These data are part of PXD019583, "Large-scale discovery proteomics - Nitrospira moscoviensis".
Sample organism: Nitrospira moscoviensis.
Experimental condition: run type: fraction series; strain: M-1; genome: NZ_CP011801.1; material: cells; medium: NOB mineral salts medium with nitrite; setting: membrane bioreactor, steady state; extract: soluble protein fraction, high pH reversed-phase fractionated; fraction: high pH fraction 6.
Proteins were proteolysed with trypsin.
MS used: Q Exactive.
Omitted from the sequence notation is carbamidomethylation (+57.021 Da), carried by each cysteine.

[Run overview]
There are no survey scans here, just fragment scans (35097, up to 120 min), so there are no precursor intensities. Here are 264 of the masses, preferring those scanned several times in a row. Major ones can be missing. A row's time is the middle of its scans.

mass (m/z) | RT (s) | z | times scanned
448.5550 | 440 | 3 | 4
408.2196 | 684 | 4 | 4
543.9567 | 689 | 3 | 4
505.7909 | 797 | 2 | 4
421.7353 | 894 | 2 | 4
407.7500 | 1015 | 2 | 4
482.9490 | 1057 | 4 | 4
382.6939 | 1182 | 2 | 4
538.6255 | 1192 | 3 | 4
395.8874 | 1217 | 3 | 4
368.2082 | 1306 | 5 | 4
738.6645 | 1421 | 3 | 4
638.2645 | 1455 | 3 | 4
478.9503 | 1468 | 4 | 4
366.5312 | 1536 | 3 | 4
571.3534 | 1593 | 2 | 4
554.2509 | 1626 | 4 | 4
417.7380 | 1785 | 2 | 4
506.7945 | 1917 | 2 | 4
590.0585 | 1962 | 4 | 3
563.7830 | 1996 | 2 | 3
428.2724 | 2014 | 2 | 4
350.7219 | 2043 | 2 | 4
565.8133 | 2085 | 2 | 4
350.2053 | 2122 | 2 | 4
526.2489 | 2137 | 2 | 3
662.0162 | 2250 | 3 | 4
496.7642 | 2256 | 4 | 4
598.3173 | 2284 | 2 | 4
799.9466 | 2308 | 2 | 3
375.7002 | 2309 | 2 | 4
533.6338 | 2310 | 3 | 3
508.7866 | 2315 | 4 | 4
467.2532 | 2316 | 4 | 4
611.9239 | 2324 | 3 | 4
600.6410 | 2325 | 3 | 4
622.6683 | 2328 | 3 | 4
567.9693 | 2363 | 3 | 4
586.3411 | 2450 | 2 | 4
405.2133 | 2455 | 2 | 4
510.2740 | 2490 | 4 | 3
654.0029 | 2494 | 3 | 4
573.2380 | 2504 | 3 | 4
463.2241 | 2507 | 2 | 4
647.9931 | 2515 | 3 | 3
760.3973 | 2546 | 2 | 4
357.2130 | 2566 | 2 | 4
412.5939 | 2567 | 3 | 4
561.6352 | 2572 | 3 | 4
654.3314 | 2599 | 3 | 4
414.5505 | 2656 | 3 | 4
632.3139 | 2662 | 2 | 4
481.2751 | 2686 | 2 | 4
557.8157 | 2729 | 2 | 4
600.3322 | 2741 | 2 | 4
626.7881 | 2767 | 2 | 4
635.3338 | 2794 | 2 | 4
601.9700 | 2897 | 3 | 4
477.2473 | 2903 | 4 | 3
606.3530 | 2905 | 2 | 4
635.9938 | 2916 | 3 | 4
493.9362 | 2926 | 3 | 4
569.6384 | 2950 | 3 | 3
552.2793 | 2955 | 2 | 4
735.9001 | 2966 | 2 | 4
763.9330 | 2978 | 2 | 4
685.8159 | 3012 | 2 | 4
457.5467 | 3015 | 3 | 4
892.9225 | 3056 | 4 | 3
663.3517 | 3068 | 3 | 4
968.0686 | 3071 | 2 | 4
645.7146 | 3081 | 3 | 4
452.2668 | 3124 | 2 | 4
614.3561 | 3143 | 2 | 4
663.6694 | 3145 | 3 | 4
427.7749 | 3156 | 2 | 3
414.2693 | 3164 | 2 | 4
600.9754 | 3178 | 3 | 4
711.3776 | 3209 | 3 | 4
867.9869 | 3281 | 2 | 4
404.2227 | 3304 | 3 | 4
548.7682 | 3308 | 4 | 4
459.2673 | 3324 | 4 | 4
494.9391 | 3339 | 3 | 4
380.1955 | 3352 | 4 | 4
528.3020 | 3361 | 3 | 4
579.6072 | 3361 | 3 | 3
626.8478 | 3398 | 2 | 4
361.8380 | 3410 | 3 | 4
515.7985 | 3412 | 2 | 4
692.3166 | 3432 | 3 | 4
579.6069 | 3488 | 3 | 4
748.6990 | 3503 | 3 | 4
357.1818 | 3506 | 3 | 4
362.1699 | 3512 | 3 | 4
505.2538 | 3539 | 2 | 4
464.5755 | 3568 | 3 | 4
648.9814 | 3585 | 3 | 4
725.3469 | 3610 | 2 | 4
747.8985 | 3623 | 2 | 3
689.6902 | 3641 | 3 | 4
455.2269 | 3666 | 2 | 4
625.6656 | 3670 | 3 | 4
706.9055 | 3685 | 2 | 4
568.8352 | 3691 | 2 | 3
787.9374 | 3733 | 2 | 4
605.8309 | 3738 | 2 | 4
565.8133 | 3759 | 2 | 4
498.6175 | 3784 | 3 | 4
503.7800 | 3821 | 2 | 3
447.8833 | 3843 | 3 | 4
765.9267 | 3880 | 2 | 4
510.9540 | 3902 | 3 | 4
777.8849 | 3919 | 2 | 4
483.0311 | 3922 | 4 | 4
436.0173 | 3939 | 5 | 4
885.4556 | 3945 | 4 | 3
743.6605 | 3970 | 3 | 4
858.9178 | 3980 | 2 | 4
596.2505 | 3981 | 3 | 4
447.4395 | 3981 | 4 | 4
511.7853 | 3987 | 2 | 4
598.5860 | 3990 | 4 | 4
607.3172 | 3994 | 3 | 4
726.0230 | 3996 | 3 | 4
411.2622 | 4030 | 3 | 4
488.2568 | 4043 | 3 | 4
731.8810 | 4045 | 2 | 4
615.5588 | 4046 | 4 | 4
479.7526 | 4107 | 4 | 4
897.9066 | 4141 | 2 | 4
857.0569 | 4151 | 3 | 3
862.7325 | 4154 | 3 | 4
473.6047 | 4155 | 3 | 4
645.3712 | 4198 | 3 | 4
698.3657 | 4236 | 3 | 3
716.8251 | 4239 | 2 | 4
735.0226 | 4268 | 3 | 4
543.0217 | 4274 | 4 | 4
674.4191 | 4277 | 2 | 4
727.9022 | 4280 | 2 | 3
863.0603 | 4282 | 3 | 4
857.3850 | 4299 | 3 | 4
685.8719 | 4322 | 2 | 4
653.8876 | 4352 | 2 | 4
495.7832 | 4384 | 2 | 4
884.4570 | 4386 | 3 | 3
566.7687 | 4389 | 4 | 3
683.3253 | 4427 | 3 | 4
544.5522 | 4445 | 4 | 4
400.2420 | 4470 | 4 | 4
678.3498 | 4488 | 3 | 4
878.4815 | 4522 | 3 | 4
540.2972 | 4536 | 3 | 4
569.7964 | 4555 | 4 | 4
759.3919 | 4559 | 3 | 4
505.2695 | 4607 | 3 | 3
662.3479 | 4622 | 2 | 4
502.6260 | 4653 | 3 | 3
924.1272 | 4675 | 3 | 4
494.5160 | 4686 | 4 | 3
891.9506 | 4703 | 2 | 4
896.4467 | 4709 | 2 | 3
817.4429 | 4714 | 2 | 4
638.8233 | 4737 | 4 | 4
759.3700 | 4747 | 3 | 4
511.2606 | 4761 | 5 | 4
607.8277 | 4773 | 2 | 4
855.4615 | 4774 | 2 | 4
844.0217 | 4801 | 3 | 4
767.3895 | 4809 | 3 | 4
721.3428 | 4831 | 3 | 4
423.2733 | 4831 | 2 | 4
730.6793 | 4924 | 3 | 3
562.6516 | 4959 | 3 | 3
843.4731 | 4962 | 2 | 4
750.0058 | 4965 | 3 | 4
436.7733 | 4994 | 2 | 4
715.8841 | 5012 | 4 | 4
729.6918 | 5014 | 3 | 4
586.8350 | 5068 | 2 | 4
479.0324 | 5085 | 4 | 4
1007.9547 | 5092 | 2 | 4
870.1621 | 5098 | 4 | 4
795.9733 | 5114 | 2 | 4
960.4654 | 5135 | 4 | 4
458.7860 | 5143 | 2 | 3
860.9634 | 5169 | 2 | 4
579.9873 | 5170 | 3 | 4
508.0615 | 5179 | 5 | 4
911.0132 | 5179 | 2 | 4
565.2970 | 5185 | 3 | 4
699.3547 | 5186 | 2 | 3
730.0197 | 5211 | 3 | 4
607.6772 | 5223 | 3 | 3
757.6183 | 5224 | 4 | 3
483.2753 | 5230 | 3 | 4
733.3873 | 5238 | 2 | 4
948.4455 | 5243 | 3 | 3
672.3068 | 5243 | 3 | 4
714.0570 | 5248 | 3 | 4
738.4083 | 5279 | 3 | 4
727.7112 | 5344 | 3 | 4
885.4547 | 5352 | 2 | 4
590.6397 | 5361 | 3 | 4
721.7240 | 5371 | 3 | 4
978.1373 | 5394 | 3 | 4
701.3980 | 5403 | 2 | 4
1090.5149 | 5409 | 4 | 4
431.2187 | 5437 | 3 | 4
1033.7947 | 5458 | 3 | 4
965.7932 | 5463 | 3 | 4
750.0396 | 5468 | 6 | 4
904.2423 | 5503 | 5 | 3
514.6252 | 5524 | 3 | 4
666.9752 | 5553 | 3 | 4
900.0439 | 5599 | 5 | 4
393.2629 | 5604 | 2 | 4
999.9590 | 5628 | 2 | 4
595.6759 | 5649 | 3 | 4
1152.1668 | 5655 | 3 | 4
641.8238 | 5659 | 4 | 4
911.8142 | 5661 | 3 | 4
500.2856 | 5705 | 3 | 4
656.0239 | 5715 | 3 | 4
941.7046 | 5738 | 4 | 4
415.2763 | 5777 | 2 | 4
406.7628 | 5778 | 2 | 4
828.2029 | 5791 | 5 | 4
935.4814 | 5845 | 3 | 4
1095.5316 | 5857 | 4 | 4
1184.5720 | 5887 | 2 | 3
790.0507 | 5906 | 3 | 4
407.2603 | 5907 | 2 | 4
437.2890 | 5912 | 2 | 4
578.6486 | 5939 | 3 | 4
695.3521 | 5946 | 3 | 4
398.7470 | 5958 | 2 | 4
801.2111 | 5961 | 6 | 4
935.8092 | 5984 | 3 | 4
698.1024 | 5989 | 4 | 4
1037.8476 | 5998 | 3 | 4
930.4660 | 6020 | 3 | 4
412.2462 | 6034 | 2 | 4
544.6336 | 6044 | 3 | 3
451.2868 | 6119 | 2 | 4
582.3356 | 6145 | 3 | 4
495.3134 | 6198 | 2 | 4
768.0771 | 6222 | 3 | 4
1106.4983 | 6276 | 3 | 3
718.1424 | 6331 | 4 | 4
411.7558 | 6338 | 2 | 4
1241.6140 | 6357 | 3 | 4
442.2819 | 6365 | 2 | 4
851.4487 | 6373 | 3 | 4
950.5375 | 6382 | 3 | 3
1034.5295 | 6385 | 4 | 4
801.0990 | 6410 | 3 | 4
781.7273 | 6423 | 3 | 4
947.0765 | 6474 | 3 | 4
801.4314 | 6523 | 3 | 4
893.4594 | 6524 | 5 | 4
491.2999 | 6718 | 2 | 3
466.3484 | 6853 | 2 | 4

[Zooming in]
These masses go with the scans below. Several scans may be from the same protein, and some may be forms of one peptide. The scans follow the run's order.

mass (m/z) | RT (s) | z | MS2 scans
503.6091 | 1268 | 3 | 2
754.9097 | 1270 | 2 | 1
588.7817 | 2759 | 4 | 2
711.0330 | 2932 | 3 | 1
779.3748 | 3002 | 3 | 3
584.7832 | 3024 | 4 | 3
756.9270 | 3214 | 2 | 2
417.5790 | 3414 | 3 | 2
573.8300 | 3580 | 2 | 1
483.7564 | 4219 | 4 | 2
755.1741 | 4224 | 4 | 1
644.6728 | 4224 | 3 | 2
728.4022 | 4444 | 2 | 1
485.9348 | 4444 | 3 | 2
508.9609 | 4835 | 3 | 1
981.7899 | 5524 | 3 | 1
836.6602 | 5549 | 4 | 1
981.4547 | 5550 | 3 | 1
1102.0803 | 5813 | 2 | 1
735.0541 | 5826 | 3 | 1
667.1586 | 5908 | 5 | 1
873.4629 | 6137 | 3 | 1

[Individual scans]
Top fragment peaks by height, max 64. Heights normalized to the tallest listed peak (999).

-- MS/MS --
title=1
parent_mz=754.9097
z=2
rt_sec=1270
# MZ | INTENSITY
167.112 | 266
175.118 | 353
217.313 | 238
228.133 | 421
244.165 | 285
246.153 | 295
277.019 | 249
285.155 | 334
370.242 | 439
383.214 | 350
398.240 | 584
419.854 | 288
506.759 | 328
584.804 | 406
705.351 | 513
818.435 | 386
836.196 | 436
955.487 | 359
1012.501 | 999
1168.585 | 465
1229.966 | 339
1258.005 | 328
Rank 1: AGVIGVGHLGQHHAR - very high, 99%
Peak annotations:
y9+: 1012.501
b5+: 398.240
y6+: 705.351
a5+: 370.242
b3+: 228.133
y11++: 584.804
y7+: 818.435
y8+: 955.487
y1+: 175.118
y3+: 383.214
y9++: 506.759
y2+: 246.153

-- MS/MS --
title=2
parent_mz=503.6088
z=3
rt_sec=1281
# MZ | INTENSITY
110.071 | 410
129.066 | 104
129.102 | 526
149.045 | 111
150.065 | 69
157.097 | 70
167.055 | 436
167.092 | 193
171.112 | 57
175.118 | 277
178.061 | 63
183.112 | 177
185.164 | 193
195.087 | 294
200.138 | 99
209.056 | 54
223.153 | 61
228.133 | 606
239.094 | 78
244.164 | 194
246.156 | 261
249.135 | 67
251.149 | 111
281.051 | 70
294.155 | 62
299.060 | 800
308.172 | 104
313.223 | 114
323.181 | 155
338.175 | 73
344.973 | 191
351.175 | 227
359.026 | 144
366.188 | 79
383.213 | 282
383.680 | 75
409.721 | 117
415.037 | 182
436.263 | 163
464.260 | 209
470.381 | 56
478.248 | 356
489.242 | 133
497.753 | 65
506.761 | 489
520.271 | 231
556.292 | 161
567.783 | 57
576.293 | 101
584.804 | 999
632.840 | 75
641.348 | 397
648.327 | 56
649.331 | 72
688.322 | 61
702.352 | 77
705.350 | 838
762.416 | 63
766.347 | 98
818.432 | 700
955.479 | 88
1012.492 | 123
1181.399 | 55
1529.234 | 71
Same neutral mass as scan 1, at another charge and at about the same time. Recurring here: scan 1's y1+, y2+, y3+, y6+, y7+, y8+, y9++ and y11++.
Rank 1: AGVIGVGHLGQHHAR - very high, 99%
Peak annotations:
y11++: 584.804
y6+: 705.350
y7+: 818.432
b3+: 228.133
int. GV-CO: 129.102
y9++: 506.761
imm. H: 110.071
y12++: 641.348
y8++: 478.248
int. GH: 195.087
y3+: 383.213
y1+: 175.118
y2+: 246.156
y4+: 520.271
int. GVGH: 351.175
int. GH-CO: 167.092
y10++: 556.292
y7++: 409.721
int. HL: 251.149
int. GHL: 308.172
b2+: 129.066
y11-NH3++: 576.293
a3+: 200.138
y8+: 955.479
y3-NH3+: 366.188
y12-NH3++: 632.840
int. GV: 157.097
int. VGH: 294.155
int. HL-CO: 223.153
y6-NH3+: 688.322
int. IG: 171.112
y5+: 648.327

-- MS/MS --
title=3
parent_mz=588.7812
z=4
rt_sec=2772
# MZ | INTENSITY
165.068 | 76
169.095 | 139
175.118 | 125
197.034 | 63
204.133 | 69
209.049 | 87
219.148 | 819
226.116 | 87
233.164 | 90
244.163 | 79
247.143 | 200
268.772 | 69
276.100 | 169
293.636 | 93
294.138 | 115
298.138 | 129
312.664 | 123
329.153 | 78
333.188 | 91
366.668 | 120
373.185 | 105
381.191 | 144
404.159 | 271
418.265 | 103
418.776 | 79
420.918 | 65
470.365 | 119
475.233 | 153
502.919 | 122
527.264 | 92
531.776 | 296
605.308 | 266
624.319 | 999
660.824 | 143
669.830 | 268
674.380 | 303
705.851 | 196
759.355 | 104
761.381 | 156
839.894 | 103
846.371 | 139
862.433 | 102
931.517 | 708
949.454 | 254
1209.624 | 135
Rank 1: M[+15.9949]QQLSAGGGPAEFLSTHPGHGTR - very high, 99%
Peak annotations:
y6+: 624.319
y10++: 531.776
b3+: 404.159
y12++: 669.830
y11++: 605.308
y9+: 949.454
b2+: 276.100
y7+: 761.381
y9++: 475.233
y7++: 381.191
y12-H2O++: 660.824
int. PA: 169.095
b9+: 846.371
y11+: 1209.624
int. PAE: 298.138
y1+: 175.118
y6++: 312.664
y14+++: 502.919
y8+: 862.433
y5+: 527.264
y3+: 333.188
int. GPA: 226.116

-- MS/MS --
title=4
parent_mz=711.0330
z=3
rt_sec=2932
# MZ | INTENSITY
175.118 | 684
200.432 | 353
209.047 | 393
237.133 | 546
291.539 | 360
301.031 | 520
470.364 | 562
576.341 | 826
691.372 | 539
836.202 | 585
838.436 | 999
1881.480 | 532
Rank 1: VHYHGTLIDGTVFDSSVKR - high, 90%
Peak annotations:
y7+: 838.436
y5+: 576.341
y1+: 175.118
b2+: 237.133
y6+: 691.372

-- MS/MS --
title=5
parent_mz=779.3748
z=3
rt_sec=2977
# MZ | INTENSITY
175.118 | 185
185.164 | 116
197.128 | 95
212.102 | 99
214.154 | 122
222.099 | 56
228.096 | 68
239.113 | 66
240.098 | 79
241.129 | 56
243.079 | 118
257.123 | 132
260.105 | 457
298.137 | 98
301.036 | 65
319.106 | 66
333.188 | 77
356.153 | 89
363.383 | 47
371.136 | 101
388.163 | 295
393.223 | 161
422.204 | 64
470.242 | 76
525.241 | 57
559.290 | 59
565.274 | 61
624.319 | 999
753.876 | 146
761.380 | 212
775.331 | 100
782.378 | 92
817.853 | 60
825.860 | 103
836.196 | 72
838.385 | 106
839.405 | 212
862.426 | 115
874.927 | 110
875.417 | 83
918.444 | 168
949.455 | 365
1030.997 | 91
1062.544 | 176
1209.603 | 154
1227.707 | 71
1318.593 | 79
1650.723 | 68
Compared with scan 3, this peptide measures about 15.99 Da lighter. Recurring here: scan 3's y1+, y3+, y6+, y7+, y8+, y9+ and y11+. Moved by the same mass: that scan's b2+ to 260.105, b3+ to 388.163.
Rank 1: MQQLSAGGGPAEFLSTHPGHGTR - very high, 99%
Peak annotations:
y6+: 624.319
b2+: 260.105
y9+: 949.455
b3+: 388.163
y7+: 761.380
y17++: 839.405
y1+: 175.118
y10+: 1062.544
y19++: 918.444
y11+: 1209.603
y14++: 753.876
int. QQ: 257.123
b2-NH3+: 243.079
y8+: 862.426
y18++: 874.927
b3-NH3+: 371.136
int. GGP: 212.102
int. PAE: 298.137
y15++: 782.378
b21++: 1030.997
y3+: 333.188
y4+: 470.242
int. TH: 239.113

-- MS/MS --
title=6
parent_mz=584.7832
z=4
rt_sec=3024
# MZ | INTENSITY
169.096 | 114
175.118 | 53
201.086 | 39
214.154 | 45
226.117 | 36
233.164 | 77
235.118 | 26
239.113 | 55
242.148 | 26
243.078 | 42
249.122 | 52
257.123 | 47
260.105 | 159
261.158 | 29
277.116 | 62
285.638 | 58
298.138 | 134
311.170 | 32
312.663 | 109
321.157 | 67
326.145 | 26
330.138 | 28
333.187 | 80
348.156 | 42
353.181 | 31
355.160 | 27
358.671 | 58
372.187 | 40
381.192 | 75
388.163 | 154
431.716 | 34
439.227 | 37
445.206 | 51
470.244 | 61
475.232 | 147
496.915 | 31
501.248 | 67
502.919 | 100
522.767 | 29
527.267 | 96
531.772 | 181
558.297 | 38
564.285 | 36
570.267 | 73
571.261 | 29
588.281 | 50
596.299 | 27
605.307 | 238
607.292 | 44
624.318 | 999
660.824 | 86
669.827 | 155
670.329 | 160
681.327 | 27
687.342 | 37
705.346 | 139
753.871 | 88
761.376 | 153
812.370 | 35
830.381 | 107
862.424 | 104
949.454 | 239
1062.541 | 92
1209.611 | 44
Same neutral mass as scan 5, in a different charge state. The peaks in common include scan 5's y4+, y6+, y7+, y8+, y9+, y10+, y11+ and y14++.
Rank 1: MQQLSAGGGPAEFLSTHPGHGTR - very high, 99%
Peak annotations:
y6+: 624.318
y9+: 949.454
y11++: 605.307
y10++: 531.772
y12++ isotope: 670.329
b2+: 260.105
y12++: 669.827
b3+: 388.163
y7+: 761.376
y9++: 475.232
y13++: 705.346
int. PAE: 298.138
int. PA: 169.096
y6++: 312.663
b9+: 830.381
y8+: 862.424
y14+++: 502.919
y5+: 527.267
y10+: 1062.541
y14++: 753.871
y12-H2O++: 660.824
y3+: 333.187
int. FL-CO: 233.164
y7++: 381.192
b5-H2O+: 570.267
b4+: 501.248
int. EF: 277.116
y4+: 470.244
int. TH: 239.113
y1+: 175.118
int. EF-CO: 249.122
int. PAEF: 445.206
b5+: 588.281
int. QQ: 257.123
int. QL-CO: 214.154
y11+: 1209.611
y6-NH3+: 607.292
int. AEF: 348.156
b2-NH3+: 243.078
y7-H2O++: 372.187
int. AE: 201.086
int. LSTH: 439.227
int. GPA: 226.117
b9-H2O+: 812.370
y8++: 431.716
y10-H2O++: 522.767
int. FL: 261.158
int. GPAE: 355.160
y11-H2O++: 596.299
int. HP: 235.118
int. STH: 326.145
int. QL: 242.148

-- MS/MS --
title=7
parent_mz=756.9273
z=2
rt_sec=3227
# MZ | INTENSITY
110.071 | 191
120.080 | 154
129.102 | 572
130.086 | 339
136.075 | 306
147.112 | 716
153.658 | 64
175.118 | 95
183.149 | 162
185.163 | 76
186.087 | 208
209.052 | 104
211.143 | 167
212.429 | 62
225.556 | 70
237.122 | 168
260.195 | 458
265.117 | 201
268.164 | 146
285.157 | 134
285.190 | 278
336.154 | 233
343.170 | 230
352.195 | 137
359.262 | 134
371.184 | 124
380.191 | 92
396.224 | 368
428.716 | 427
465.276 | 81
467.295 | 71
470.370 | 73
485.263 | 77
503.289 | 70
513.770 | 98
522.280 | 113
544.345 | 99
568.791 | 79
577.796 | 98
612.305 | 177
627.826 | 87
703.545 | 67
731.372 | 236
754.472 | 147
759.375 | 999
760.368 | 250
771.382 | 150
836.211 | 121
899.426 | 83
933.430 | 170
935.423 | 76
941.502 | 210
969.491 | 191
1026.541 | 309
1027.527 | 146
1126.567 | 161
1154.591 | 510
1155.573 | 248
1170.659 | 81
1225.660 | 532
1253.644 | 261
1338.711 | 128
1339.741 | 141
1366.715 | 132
Rank 1: RGEPATFPLGQVIK - very high, 99%
Peak annotations:
b7+: 759.375
y1+: 147.112
y1-H2O+: 129.102
a12+: 1225.660
b11+: 1154.591
y2+: 260.195
b8++: 428.716
int. PLGQ: 396.224
y1-NH3+: 130.086
b10+: 1026.541
b12+: 1253.644
b3+: 343.170
int. GQ: 186.087
b6+: 612.305
int. PL: 211.143
int. PL-CO: 183.149
imm. F: 120.080
y7+: 754.472
int. PLG: 268.164
y3+: 359.262
b7-H2O++: 371.184
y5+: 544.345
b11++: 577.796
b10++: 513.770
b7++: 380.191
b11-H2O++: 568.791
b9++: 485.263

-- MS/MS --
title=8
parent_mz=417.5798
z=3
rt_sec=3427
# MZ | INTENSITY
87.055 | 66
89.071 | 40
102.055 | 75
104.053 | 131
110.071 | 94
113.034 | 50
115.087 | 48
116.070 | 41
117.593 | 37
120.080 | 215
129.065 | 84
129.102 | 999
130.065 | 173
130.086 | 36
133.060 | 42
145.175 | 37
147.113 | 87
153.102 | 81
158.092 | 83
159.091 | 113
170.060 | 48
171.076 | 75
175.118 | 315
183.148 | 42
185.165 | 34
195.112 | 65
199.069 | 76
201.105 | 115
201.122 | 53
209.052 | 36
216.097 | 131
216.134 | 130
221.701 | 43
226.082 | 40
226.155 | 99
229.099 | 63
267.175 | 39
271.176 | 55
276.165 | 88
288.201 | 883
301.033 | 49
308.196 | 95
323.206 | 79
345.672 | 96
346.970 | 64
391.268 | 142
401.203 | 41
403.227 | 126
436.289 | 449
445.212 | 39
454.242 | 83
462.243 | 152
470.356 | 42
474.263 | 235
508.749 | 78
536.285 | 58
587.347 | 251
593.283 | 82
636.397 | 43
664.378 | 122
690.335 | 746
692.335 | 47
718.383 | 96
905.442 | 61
Rank 1: KPPIPMLADLR - very high, 99%
Peak annotations:
y2+: 288.201
b4+: 436.289
y1+: 175.118
y5+: 587.347
y4+: 474.263
imm. M: 104.053
y3+: 403.227
b6+: 664.378
b2+: 226.155
y6+: 718.383
int. PPI: 308.196
y1-NH3+: 158.092
b3-H2O++: 153.102
b3+: 323.206
int. PPIPM: 536.285
y2-NH3+: 271.176
b5++: 267.175

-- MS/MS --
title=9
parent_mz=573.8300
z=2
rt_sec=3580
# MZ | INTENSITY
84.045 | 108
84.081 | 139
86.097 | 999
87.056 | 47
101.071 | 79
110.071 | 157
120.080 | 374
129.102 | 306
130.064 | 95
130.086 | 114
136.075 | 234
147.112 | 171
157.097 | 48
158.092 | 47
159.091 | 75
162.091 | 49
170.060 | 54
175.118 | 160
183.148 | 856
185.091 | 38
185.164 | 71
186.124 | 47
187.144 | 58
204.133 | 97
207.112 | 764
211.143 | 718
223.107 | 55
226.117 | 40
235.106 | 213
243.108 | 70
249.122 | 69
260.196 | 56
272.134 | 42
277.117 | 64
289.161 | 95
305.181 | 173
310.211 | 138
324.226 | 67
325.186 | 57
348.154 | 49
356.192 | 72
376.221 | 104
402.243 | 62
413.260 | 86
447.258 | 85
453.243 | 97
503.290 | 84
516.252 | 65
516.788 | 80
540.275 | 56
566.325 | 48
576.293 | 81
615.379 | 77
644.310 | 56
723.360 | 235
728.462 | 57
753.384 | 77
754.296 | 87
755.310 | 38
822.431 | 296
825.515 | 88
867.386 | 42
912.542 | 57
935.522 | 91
Rank 1: LPIVFEAATGK with an M+1 precursor - high, 90%
Peak annotations:
imm. L/I: 86.097
a2+: 183.148
b2+: 211.143
imm. F: 120.080
y1-H2O+: 129.102
y8+: 822.431
y7+: 723.360
y3+: 305.181
y1+: 147.112
imm. K-NH3: 84.081
int. PIV: 310.211
y1-NH3+: 130.086
imm. E-H2O: 84.045
y4+: 376.221
y2+: 204.133
y9+: 935.522
y5+: 447.258
y6+: 576.293
y10++: 516.788
int. FE-CO: 249.122
b3+: 324.226
int. FE: 277.117
int. FEA: 348.154
y2-H2O+: 186.124
Probably co-isolated: SFSPINQIIK/2 at m/z 573.83, with b2+ 235.106, y2+ 260.196, y5+ 615.379, y6+ 728.462, y7+ 825.515, y8+ 912.542

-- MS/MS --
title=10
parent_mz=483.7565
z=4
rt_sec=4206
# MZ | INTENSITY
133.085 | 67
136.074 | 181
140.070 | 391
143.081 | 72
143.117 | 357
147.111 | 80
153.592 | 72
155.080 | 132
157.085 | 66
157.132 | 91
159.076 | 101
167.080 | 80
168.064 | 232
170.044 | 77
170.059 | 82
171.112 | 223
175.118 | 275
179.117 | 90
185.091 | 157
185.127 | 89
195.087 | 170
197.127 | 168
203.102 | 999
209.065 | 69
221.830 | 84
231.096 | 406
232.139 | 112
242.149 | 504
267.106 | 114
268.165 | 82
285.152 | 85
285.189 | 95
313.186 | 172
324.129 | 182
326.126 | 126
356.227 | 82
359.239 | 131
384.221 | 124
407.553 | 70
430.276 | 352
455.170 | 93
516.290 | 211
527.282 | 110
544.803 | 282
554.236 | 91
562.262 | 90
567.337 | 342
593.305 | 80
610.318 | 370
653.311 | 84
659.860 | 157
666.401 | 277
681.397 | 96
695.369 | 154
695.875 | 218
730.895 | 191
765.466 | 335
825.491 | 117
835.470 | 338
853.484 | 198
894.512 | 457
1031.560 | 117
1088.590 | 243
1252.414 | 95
Rank 1: TEAGLAAVMGHEVVHALAR - very high, 99%
Peak annotations:
a2+: 203.102
int. AGL: 242.149
y8+: 894.512
b2+: 231.096
y11++: 610.318
int. GL-CO: 143.117
y4+: 430.276
y5+: 567.337
y7+: 765.466
y10++: 544.803
y6+: 666.401
y1+: 175.118
y10+: 1088.590
int. GL: 171.112
y13++ isotope: 695.875
y9++: 516.290
y14++: 730.895
int. GHE: 324.129
int. AGLA: 313.186
int. GH: 195.087
y12++: 659.860
y13++: 695.369
y3+: 359.239
int. MGH: 326.126
y9+: 1031.560
int. HE: 267.106
int. MGHE: 455.170
int. LA-CO: 157.132
int. LA: 185.127
int. AA: 143.081

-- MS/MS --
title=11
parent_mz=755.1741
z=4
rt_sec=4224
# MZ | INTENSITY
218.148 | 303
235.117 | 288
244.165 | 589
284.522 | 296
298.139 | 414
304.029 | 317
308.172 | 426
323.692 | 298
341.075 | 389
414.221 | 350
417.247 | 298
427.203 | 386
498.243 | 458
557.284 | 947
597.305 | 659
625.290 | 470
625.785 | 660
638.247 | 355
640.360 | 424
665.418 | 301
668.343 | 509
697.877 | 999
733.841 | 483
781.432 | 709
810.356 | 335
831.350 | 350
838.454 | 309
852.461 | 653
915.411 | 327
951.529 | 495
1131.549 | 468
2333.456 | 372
Rank 1: KHVLVEKPVAVQPAEAQELVALAVAHDR - high, 90%
Peak annotations:
y7+: 781.432
y5+: 597.305
y8+: 852.461
y6+: 668.343
y9+: 951.529
y4+: 498.243
int. VAH: 308.172
int. PAE: 298.139
y3+: 427.203

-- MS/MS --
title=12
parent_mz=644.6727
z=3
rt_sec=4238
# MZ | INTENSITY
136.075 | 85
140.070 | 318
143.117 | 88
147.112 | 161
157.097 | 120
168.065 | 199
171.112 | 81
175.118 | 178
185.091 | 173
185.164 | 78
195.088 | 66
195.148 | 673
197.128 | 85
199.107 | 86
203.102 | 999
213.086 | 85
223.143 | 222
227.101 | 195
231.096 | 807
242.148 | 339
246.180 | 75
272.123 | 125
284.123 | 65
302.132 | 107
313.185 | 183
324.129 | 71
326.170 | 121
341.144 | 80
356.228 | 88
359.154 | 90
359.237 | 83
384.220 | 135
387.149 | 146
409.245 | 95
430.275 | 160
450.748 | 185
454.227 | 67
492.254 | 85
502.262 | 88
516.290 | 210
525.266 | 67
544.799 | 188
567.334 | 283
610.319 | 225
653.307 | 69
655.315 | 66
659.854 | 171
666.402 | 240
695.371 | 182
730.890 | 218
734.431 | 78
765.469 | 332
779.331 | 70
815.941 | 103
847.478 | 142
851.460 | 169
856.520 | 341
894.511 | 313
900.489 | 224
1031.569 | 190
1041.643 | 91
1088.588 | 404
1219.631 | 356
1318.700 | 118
The same neutral mass as scan 10, in a different charge state. Recurring here: scan 10's y9+, y9++, y10+, y10++, y11++, y12++, y13++ and y14++.
Rank 1: TEAGLAAVMGHEVVHALAR - very high, 99%
Peak annotations:
a2+: 203.102
b2+: 231.096
y10+: 1088.588
y11+: 1219.631
int. AGL: 242.148
y7+: 765.469
y8+: 894.511
y5+: 567.334
y6+: 666.402
y11++: 610.319
y14++: 730.890
y9++: 516.290
y9+: 1031.569
y10++: 544.799
int. AGLA: 313.185
y13++: 695.371
y1+: 175.118
y12++: 659.854
y17++: 851.460
y4+: 430.275
y12+: 1318.700
b3+: 302.132
y16++: 815.941
b4+: 359.154
int. GL-CO: 143.117
b2-H2O+: 213.086
y3+: 359.237
int. GL: 171.112
b4-H2O+: 341.144
int. GHE: 324.129
b6-H2O+: 525.266
b5-H2O+: 454.227
int. GH: 195.088
b3-H2O+: 284.123

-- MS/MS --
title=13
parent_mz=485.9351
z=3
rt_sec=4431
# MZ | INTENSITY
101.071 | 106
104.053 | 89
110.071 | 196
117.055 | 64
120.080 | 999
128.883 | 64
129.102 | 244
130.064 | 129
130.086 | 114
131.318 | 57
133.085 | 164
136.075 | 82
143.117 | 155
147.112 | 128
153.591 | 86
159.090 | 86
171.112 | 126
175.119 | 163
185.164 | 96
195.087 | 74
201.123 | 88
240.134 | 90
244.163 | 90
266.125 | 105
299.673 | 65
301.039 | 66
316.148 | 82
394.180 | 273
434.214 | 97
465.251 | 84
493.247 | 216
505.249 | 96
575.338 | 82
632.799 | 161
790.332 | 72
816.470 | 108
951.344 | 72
Rank 1: HGAQVFAGLSDLLK - very high, 99%
Peak annotations:
imm. F: 120.080
b4+: 394.180
y1-H2O+: 129.102
b5+: 493.247
imm. H: 110.071
int. GL-CO: 143.117
y1+: 147.112
int. GL: 171.112
y1-NH3+: 130.086
y8+: 816.470
imm. Q: 101.071
b3+: 266.125
int. LS: 201.123
y5+: 575.338
int. LSD: 316.148
b2+: 195.087

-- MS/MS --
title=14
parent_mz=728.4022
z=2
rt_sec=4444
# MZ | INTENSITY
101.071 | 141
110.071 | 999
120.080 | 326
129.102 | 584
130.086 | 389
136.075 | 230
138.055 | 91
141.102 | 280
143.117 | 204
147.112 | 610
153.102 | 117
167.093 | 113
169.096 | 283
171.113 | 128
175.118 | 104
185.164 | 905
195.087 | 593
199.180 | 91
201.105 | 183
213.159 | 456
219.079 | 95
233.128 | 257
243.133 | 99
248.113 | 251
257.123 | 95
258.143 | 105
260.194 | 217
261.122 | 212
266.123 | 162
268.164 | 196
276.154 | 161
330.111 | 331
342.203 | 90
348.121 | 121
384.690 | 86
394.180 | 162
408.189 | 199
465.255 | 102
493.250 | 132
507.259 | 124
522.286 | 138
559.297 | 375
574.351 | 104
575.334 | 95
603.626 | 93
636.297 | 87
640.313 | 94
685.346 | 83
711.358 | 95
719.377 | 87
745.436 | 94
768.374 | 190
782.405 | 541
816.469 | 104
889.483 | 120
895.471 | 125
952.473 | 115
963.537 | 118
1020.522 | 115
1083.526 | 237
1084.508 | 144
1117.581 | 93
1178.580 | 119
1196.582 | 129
The same neutral mass as scan 13, in a different charge state and at about the same time. Recurring here: scan 13's b2+, b3+, b4+, b5+, y1+, y5+ and y8+.
Rank 1: HGAQVFAGLSDLLK - high, 90%
Peak annotations:
imm. H: 110.071
y1+: 147.112
b2+: 195.087
y1-H2O+: 129.102
y1-NH3+: 130.086
imm. F: 120.080
b3-H2O+: 248.113
b11+: 1083.526
y2+: 260.194
b8+: 768.374
b3+: 266.123
b4+: 394.180
imm. Q: 101.071
b5+: 493.250
b12+: 1196.582
b12-H2O+: 1178.580
y9+: 963.537
a2+: 167.093
int. GLS: 258.143
y8+: 816.469
a5+: 465.255
y5+: 575.334
b7+: 711.358
int. GAQ: 257.123
b6+: 640.313
y7+: 745.436
precursor-H2O++: 719.377
b8++: 384.690
Probably co-isolated: VLEAM[+15.9949]LPYFVEK/2 at m/z 727.88, with b2+ 213.159, y2+ 276.154, b3+ 342.203, y4+ 522.286, y5+ 685.346, y6+ 782.405

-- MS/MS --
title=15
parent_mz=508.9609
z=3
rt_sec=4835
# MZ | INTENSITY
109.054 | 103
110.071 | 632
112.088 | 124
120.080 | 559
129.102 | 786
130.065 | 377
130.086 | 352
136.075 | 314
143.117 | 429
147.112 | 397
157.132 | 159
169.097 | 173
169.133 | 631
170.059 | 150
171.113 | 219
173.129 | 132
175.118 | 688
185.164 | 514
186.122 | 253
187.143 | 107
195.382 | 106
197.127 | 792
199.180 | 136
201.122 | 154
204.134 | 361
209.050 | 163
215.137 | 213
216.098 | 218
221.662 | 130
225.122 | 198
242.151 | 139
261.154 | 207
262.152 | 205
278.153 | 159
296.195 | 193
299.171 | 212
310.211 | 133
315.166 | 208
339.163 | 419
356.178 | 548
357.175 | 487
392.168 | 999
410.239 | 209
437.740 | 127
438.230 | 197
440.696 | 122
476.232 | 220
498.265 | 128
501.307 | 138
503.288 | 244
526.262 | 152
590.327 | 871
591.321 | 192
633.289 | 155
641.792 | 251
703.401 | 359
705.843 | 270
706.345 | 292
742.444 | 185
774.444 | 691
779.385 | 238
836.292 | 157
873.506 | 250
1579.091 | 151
Rank 1: ELNVPVVALSQLSR - very high, 99%
Peak annotations:
y5+: 590.327
y7+: 774.444
y1+: 175.118
b3+: 357.175
b3-H2O+: 339.163
y6+: 703.401
y8+: 873.506
y4+: 503.288
a2+: 215.137
int. NVPV: 410.239
y2+: 262.152
b2-H2O+: 225.122
b4-H2O+: 438.230
int. VPV: 296.195
imm. R-NH3: 112.088

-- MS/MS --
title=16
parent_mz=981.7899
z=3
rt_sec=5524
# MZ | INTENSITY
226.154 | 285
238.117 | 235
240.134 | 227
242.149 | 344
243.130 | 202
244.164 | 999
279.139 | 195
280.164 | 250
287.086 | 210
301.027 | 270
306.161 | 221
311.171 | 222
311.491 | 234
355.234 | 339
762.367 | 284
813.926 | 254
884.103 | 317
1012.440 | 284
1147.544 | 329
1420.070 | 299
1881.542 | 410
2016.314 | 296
Rank 1: QLLMTSVSDEMQMGAQAYDQIKN[+0.9840]DPK with an M+1 precursor - very low, 20%; or QLLMTSVSDEMQMGAQAYDQIKNDPK with an M+2 precursor - very low, 20%; or QLLMTSVSDEMQ[+0.9840]MGAQAYDQIKNDPK with an M+1 precursor - very low, 5%; or QLLMTSVSDEMQMGAQ[+0.9840]AYDQIKNDPK with an M+1 precursor - very low, 5%
Peak annotations, taking the likeliest candidate:
y2+: 244.164
b2+: 242.149
b3+: 355.234
y2-H2O+: 226.154

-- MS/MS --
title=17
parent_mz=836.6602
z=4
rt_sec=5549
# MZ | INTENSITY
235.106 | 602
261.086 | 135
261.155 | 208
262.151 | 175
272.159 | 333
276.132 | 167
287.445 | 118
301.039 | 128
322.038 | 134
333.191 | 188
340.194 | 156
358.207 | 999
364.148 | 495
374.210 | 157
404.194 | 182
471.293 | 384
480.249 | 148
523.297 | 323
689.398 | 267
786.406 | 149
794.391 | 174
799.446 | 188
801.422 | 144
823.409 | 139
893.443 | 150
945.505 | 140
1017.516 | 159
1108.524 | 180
Rank 1: YAEMAQQFQWEVSVIKDDKTANAFALPGGK with an M+1 precursor - very low, 20%; or YAEMAQQFQ[+0.9840]WEVSVIKDDKTANAFALPGGK - very low, 10%; or YAEMAQ[+0.9840]QFQWEVSVIKDDKTANAFALPGGK - very low, 10%; or YAEMAQQ[+0.9840]FQWEVSVIKDDKTANAFALPGGK - very low, 10%
Peak annotations, taking the likeliest candidate:
y4+: 358.207
b2+: 235.106
b3+: 364.148
y5+: 471.293
y7+: 689.398
y3+: 261.155
int. QF: 276.132
y4-H2O+: 340.194
y10+: 945.505

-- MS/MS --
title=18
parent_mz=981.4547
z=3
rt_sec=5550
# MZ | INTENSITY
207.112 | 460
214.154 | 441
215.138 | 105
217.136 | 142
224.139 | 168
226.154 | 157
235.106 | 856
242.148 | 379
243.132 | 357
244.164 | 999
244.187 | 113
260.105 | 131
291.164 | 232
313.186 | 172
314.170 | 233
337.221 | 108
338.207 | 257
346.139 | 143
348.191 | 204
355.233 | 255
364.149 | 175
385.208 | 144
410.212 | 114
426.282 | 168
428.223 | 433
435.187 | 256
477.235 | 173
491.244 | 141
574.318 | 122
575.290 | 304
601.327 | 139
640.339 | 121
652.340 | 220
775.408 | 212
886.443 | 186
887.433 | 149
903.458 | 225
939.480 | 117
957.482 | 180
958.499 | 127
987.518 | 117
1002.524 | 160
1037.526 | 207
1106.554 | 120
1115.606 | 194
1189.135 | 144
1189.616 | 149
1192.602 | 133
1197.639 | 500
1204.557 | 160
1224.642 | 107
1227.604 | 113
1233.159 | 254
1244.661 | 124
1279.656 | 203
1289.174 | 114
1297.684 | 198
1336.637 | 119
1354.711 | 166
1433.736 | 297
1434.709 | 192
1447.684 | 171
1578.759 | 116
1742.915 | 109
Rank 1: QLLMTSVSDEMQMGAQAYDQIKNDPK with an M+1 precursor - very low, 30%; or QLLMTSVSDEMQ[+0.9840]MGAQAYDQIKNDPK - very low, 25%
Peak annotations, taking the likeliest candidate:
y2+: 244.164
a2+: 214.154
b2+: 242.148
b3-NH3+: 338.207
b3+: 355.233
b2-H2O+: 224.139
y2-H2O+: 226.154
y5+: 601.327
int. MGA: 260.105
y8-H2O+: 939.480
y14+: 1578.759
b3-H2O+: 337.221

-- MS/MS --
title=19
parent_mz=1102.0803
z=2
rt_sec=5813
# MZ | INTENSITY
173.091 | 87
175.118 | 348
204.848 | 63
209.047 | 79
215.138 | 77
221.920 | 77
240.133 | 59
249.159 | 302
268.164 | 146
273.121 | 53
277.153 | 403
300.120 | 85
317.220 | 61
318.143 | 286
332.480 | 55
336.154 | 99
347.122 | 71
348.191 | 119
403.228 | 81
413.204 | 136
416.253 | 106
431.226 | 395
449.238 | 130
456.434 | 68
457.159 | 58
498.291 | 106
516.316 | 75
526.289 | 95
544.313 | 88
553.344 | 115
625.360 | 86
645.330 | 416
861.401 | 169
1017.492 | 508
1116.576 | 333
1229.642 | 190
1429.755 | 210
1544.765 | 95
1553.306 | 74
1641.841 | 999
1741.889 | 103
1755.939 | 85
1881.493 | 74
Rank 1: LYATLPDSLLVGVTDQNLDR - very high, 98%
Peak annotations:
y15+: 1641.841
y9+: 1017.492
y5+: 645.330
b2+: 277.153
b4-H2O+: 431.226
y1+: 175.118
a2+: 249.159
int. YAT-H2O: 318.143
y13+: 1429.755
y11+: 1229.642
y7+: 861.401
int. LPDS: 413.204
b4+: 449.238
b3+: 348.191
int. YAT: 336.154
int. PDSLL: 526.289
b5-H2O+: 544.313
int. AT: 173.091
int. PDS: 300.120
y3+: 403.228
int. TL: 215.138
y2-NH3+: 273.121

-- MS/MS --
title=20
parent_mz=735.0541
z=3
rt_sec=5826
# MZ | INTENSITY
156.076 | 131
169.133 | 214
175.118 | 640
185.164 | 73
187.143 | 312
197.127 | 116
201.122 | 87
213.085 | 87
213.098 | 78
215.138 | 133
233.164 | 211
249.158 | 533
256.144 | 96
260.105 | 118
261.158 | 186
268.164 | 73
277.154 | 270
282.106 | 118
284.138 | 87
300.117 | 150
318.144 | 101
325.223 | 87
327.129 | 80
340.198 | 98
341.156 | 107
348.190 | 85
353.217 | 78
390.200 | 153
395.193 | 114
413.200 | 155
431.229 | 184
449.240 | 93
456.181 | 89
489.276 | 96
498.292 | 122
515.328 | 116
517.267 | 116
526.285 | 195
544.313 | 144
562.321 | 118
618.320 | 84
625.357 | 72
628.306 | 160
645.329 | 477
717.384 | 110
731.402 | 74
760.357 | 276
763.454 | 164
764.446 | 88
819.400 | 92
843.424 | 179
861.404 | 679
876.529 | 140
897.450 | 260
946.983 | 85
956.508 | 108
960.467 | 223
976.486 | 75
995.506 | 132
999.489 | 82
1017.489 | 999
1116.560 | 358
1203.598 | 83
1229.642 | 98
The same neutral mass as scan 19, at another charge and at about the same time. Recurring here: scan 19's b2+, b3+, b4+, y1+, y5+, y7+, y9+ and y11+.
Rank 1: LYATLPDSLLVGVTDQNLDR - very high, 99%
Peak annotations:
y9+: 1017.489
y7+: 861.404
y1+: 175.118
a2+: 249.158
y5+: 645.329
y10+: 1116.560
int. TL-CO: 187.143
y6+: 760.357
b2+: 277.154
y8+: 960.467
int. PDSLL: 526.285
b4-H2O+: 431.229
b8-H2O+: 843.424
y5-NH3+: 628.306
int. LPDS: 413.200
int. PDS: 300.117
b5-H2O+: 544.313
int. TL: 215.138
int. PDS-H2O: 282.106
b5+: 562.321
y4+: 517.267
int. TL-H2O: 197.127
b9-H2O+: 956.508
y11+: 1229.642
b4+: 449.240
int. PD: 213.085
int. SL: 201.122
b3+: 348.190
y9-H2O+: 999.489
int. PDSLLV: 625.357

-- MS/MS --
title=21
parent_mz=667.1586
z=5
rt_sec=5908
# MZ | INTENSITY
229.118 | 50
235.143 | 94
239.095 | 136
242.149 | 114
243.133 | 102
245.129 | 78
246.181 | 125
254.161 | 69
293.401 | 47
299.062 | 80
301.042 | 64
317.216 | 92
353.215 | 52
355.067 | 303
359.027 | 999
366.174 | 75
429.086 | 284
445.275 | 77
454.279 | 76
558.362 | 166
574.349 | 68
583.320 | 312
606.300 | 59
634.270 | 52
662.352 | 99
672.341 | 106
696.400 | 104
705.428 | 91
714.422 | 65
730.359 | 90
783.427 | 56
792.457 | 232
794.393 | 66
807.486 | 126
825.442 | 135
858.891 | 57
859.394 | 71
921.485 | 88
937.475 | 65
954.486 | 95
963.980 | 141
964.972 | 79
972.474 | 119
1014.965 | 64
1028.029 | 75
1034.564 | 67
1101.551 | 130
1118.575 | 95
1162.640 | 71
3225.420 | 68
Rank 1: RPSIELEEFKGGDEEPLKLQLESFLQAVK with an M+2 precursor - very high, 99%
Peak annotations:
b5+: 583.320
y7+: 792.457
y5+: 558.362
b17++: 963.980
b7+: 825.442
b9+: 1101.551
y14++: 807.486
y2+: 246.181
int. LQ: 242.149
b12++: 672.341
b6+: 696.400
int. IE: 243.133
b8+: 954.486
y3+: 317.216
y6+: 705.428
y4+: 445.275
b4+: 454.279
b18++: 1028.029
b15++ isotope: 859.394
y10+: 1162.640
b2+: 254.161
b14++: 794.393
b8-NH3+: 937.475
b15++: 858.891
y6++: 353.215

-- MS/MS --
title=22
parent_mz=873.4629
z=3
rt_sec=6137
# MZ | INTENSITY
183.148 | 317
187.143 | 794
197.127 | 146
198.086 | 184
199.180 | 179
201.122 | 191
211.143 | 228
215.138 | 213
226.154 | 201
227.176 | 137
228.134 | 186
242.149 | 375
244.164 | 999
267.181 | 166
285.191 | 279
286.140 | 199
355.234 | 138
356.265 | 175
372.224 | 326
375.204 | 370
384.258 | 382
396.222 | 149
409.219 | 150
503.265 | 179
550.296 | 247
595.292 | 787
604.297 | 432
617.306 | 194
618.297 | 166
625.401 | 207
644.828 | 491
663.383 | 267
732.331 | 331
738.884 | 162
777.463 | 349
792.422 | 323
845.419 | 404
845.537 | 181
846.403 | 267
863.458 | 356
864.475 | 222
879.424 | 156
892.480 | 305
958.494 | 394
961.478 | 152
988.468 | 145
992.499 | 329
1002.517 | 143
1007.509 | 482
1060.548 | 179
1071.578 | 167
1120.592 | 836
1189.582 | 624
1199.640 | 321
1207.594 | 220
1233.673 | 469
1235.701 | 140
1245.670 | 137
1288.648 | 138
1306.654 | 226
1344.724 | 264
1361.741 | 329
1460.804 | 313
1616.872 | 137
Rank 1: LPPQNLEAEQSVLGAILLDNGAMPK - very high, 99%
Peak annotations:
y2+: 244.164
b11-H2O+: 1189.582
y8+: 845.419
y9+: 958.494
int. LGA: 242.149
y3+: 375.204
b8+: 863.458
y7+: 732.331
b9+: 992.499
b7+: 792.422
y12+: 1199.640
a2+: 183.148
b6+: 663.383
b5+: 550.296
b2+: 211.143
b12+: 1306.654
b11+: 1207.594
y2-H2O+: 226.154
y6+: 617.306
y5+: 503.265
y10+: 1071.578
b12-H2O+: 1288.648
int. LGAI: 355.234
Probably co-isolated: KGVVQILDDLAALAYR/2 at m/z 873.00, with b3+ 285.191, b4+ 384.258, y3+ 409.219, b6+ 625.401, y7+ 777.463, y8+ 892.480, y9+ 1007.509, y10+ 1120.592, y11+ 1233.673, y12+ 1361.741, y13+ 1460.804

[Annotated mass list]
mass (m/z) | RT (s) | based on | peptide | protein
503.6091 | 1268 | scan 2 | AGVIGVGHLGQHHAR | Putative Oxidoreductase, Gfo/Idh/MocA family (A0A0K2GG66)
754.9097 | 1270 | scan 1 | AGVIGVGHLGQHHAR | Putative Oxidoreductase, Gfo/Idh/MocA family (A0A0K2GG66)
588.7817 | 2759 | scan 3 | M[+15.9949]QQLSAGGGPAEFLSTHPGHGTR | Putative Peptidase M48, Ste24p (A0A0K2G8I6)
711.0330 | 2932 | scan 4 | VHYHGTLIDGTVFDSSVKR | fkpA
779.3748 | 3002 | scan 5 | MQQLSAGGGPAEFLSTHPGHGTR | Putative Peptidase M48, Ste24p (A0A0K2G8I6)
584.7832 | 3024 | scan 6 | MQQLSAGGGPAEFLSTHPGHGTR | Putative Peptidase M48, Ste24p (A0A0K2G8I6)
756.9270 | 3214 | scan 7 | RGEPATFPLGQVIK | fkpA
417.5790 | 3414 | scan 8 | KPPIPMLADLR | dnaC
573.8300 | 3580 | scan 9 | LPIVFEAATGK with an M+1 precursor | Plastocyanin-like domain-containing protein (A0A0K2GIY6)
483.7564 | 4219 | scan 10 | TEAGLAAVMGHEVVHALAR | Putative Peptidase M48, Ste24p (A0A0K2G8I6)
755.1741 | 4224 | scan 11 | KHVLVEKPVAVQPAEAQELVALAVAHDR | Putative Oxidoreductase, Gfo/Idh/MocA family (A0A0K2GG66)
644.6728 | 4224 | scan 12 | TEAGLAAVMGHEVVHALAR | Putative Peptidase M48, Ste24p (A0A0K2G8I6)
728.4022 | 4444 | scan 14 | HGAQVFAGLSDLLK | Putative Oxidoreductase, Gfo/Idh/MocA family (A0A0K2GG66)
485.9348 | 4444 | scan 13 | HGAQVFAGLSDLLK | Putative Oxidoreductase, Gfo/Idh/MocA family (A0A0K2GG66)
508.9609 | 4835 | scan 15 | ELNVPVVALSQLSR | dnaC
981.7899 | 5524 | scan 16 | QLLMTSVSDEMQMGAQAYDQIKN[+0.9840]DPK with an M+1 precursor (only a guess) | Putative Peptidase M48, Ste24p (A0A0K2G8I6), if the peptide is right
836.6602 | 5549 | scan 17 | YAEMAQQFQWEVSVIKDDKTANAFALPGGK with an M+1 precursor (only a guess) | Putative Peptidase M48, Ste24p (A0A0K2G8I6), if the peptide is right
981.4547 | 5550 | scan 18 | QLLMTSVSDEMQMGAQAYDQIKNDPK with an M+1 precursor (only a guess) | Putative Peptidase M48, Ste24p (A0A0K2G8I6), if the peptide is right
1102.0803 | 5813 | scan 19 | LYATLPDSLLVGVTDQNLDR | Putative Oxidoreductase, Gfo/Idh/MocA family (A0A0K2GG66)
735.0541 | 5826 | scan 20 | LYATLPDSLLVGVTDQNLDR | Putative Oxidoreductase, Gfo/Idh/MocA family (A0A0K2GG66)
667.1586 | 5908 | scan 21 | RPSIELEEFKGGDEEPLKLQLESFLQAVK with an M+2 precursor | Putative Oxidoreductase, Gfo/Idh/MocA family (A0A0K2GG66)
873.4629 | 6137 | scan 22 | LPPQNLEAEQSVLGAILLDNGAMPK | dnaC

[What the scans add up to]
- Scans 1, 2, 11, 13, 14, 19, 20 and 21: 5 peptides of Putative Oxidoreductase, Gfo/Idh/MocA family (NITMOv2_3534, A0A0K2GG66). These scans cover residues 6-40, 48-61, 87-114 and 253-281 of its 317 residues.
- Scans 3, 5, 6, 10 and 12: 2 peptides of Putative Peptidase M48, Ste24p (NITMOv2_0851, A0A0K2G8I6). These scans cover residues 132-150 and 235-257 of its 289 residues. Scans 16, 17 and 18 may belong here too.
- Scans 4 and 7: 2 peptides of Peptidyl-prolyl cis-trans isomerase (fkpA, A0A0K2GB55). These scans cover residues 142-173 of its 226 residues.
- Scans 8, 15 and 22: 3 peptides of Replicative DNA helicase (dnaC, A0A0K2GGT0). These scans cover residues 30-54, 372-385 and 391-401 of its 466 residues.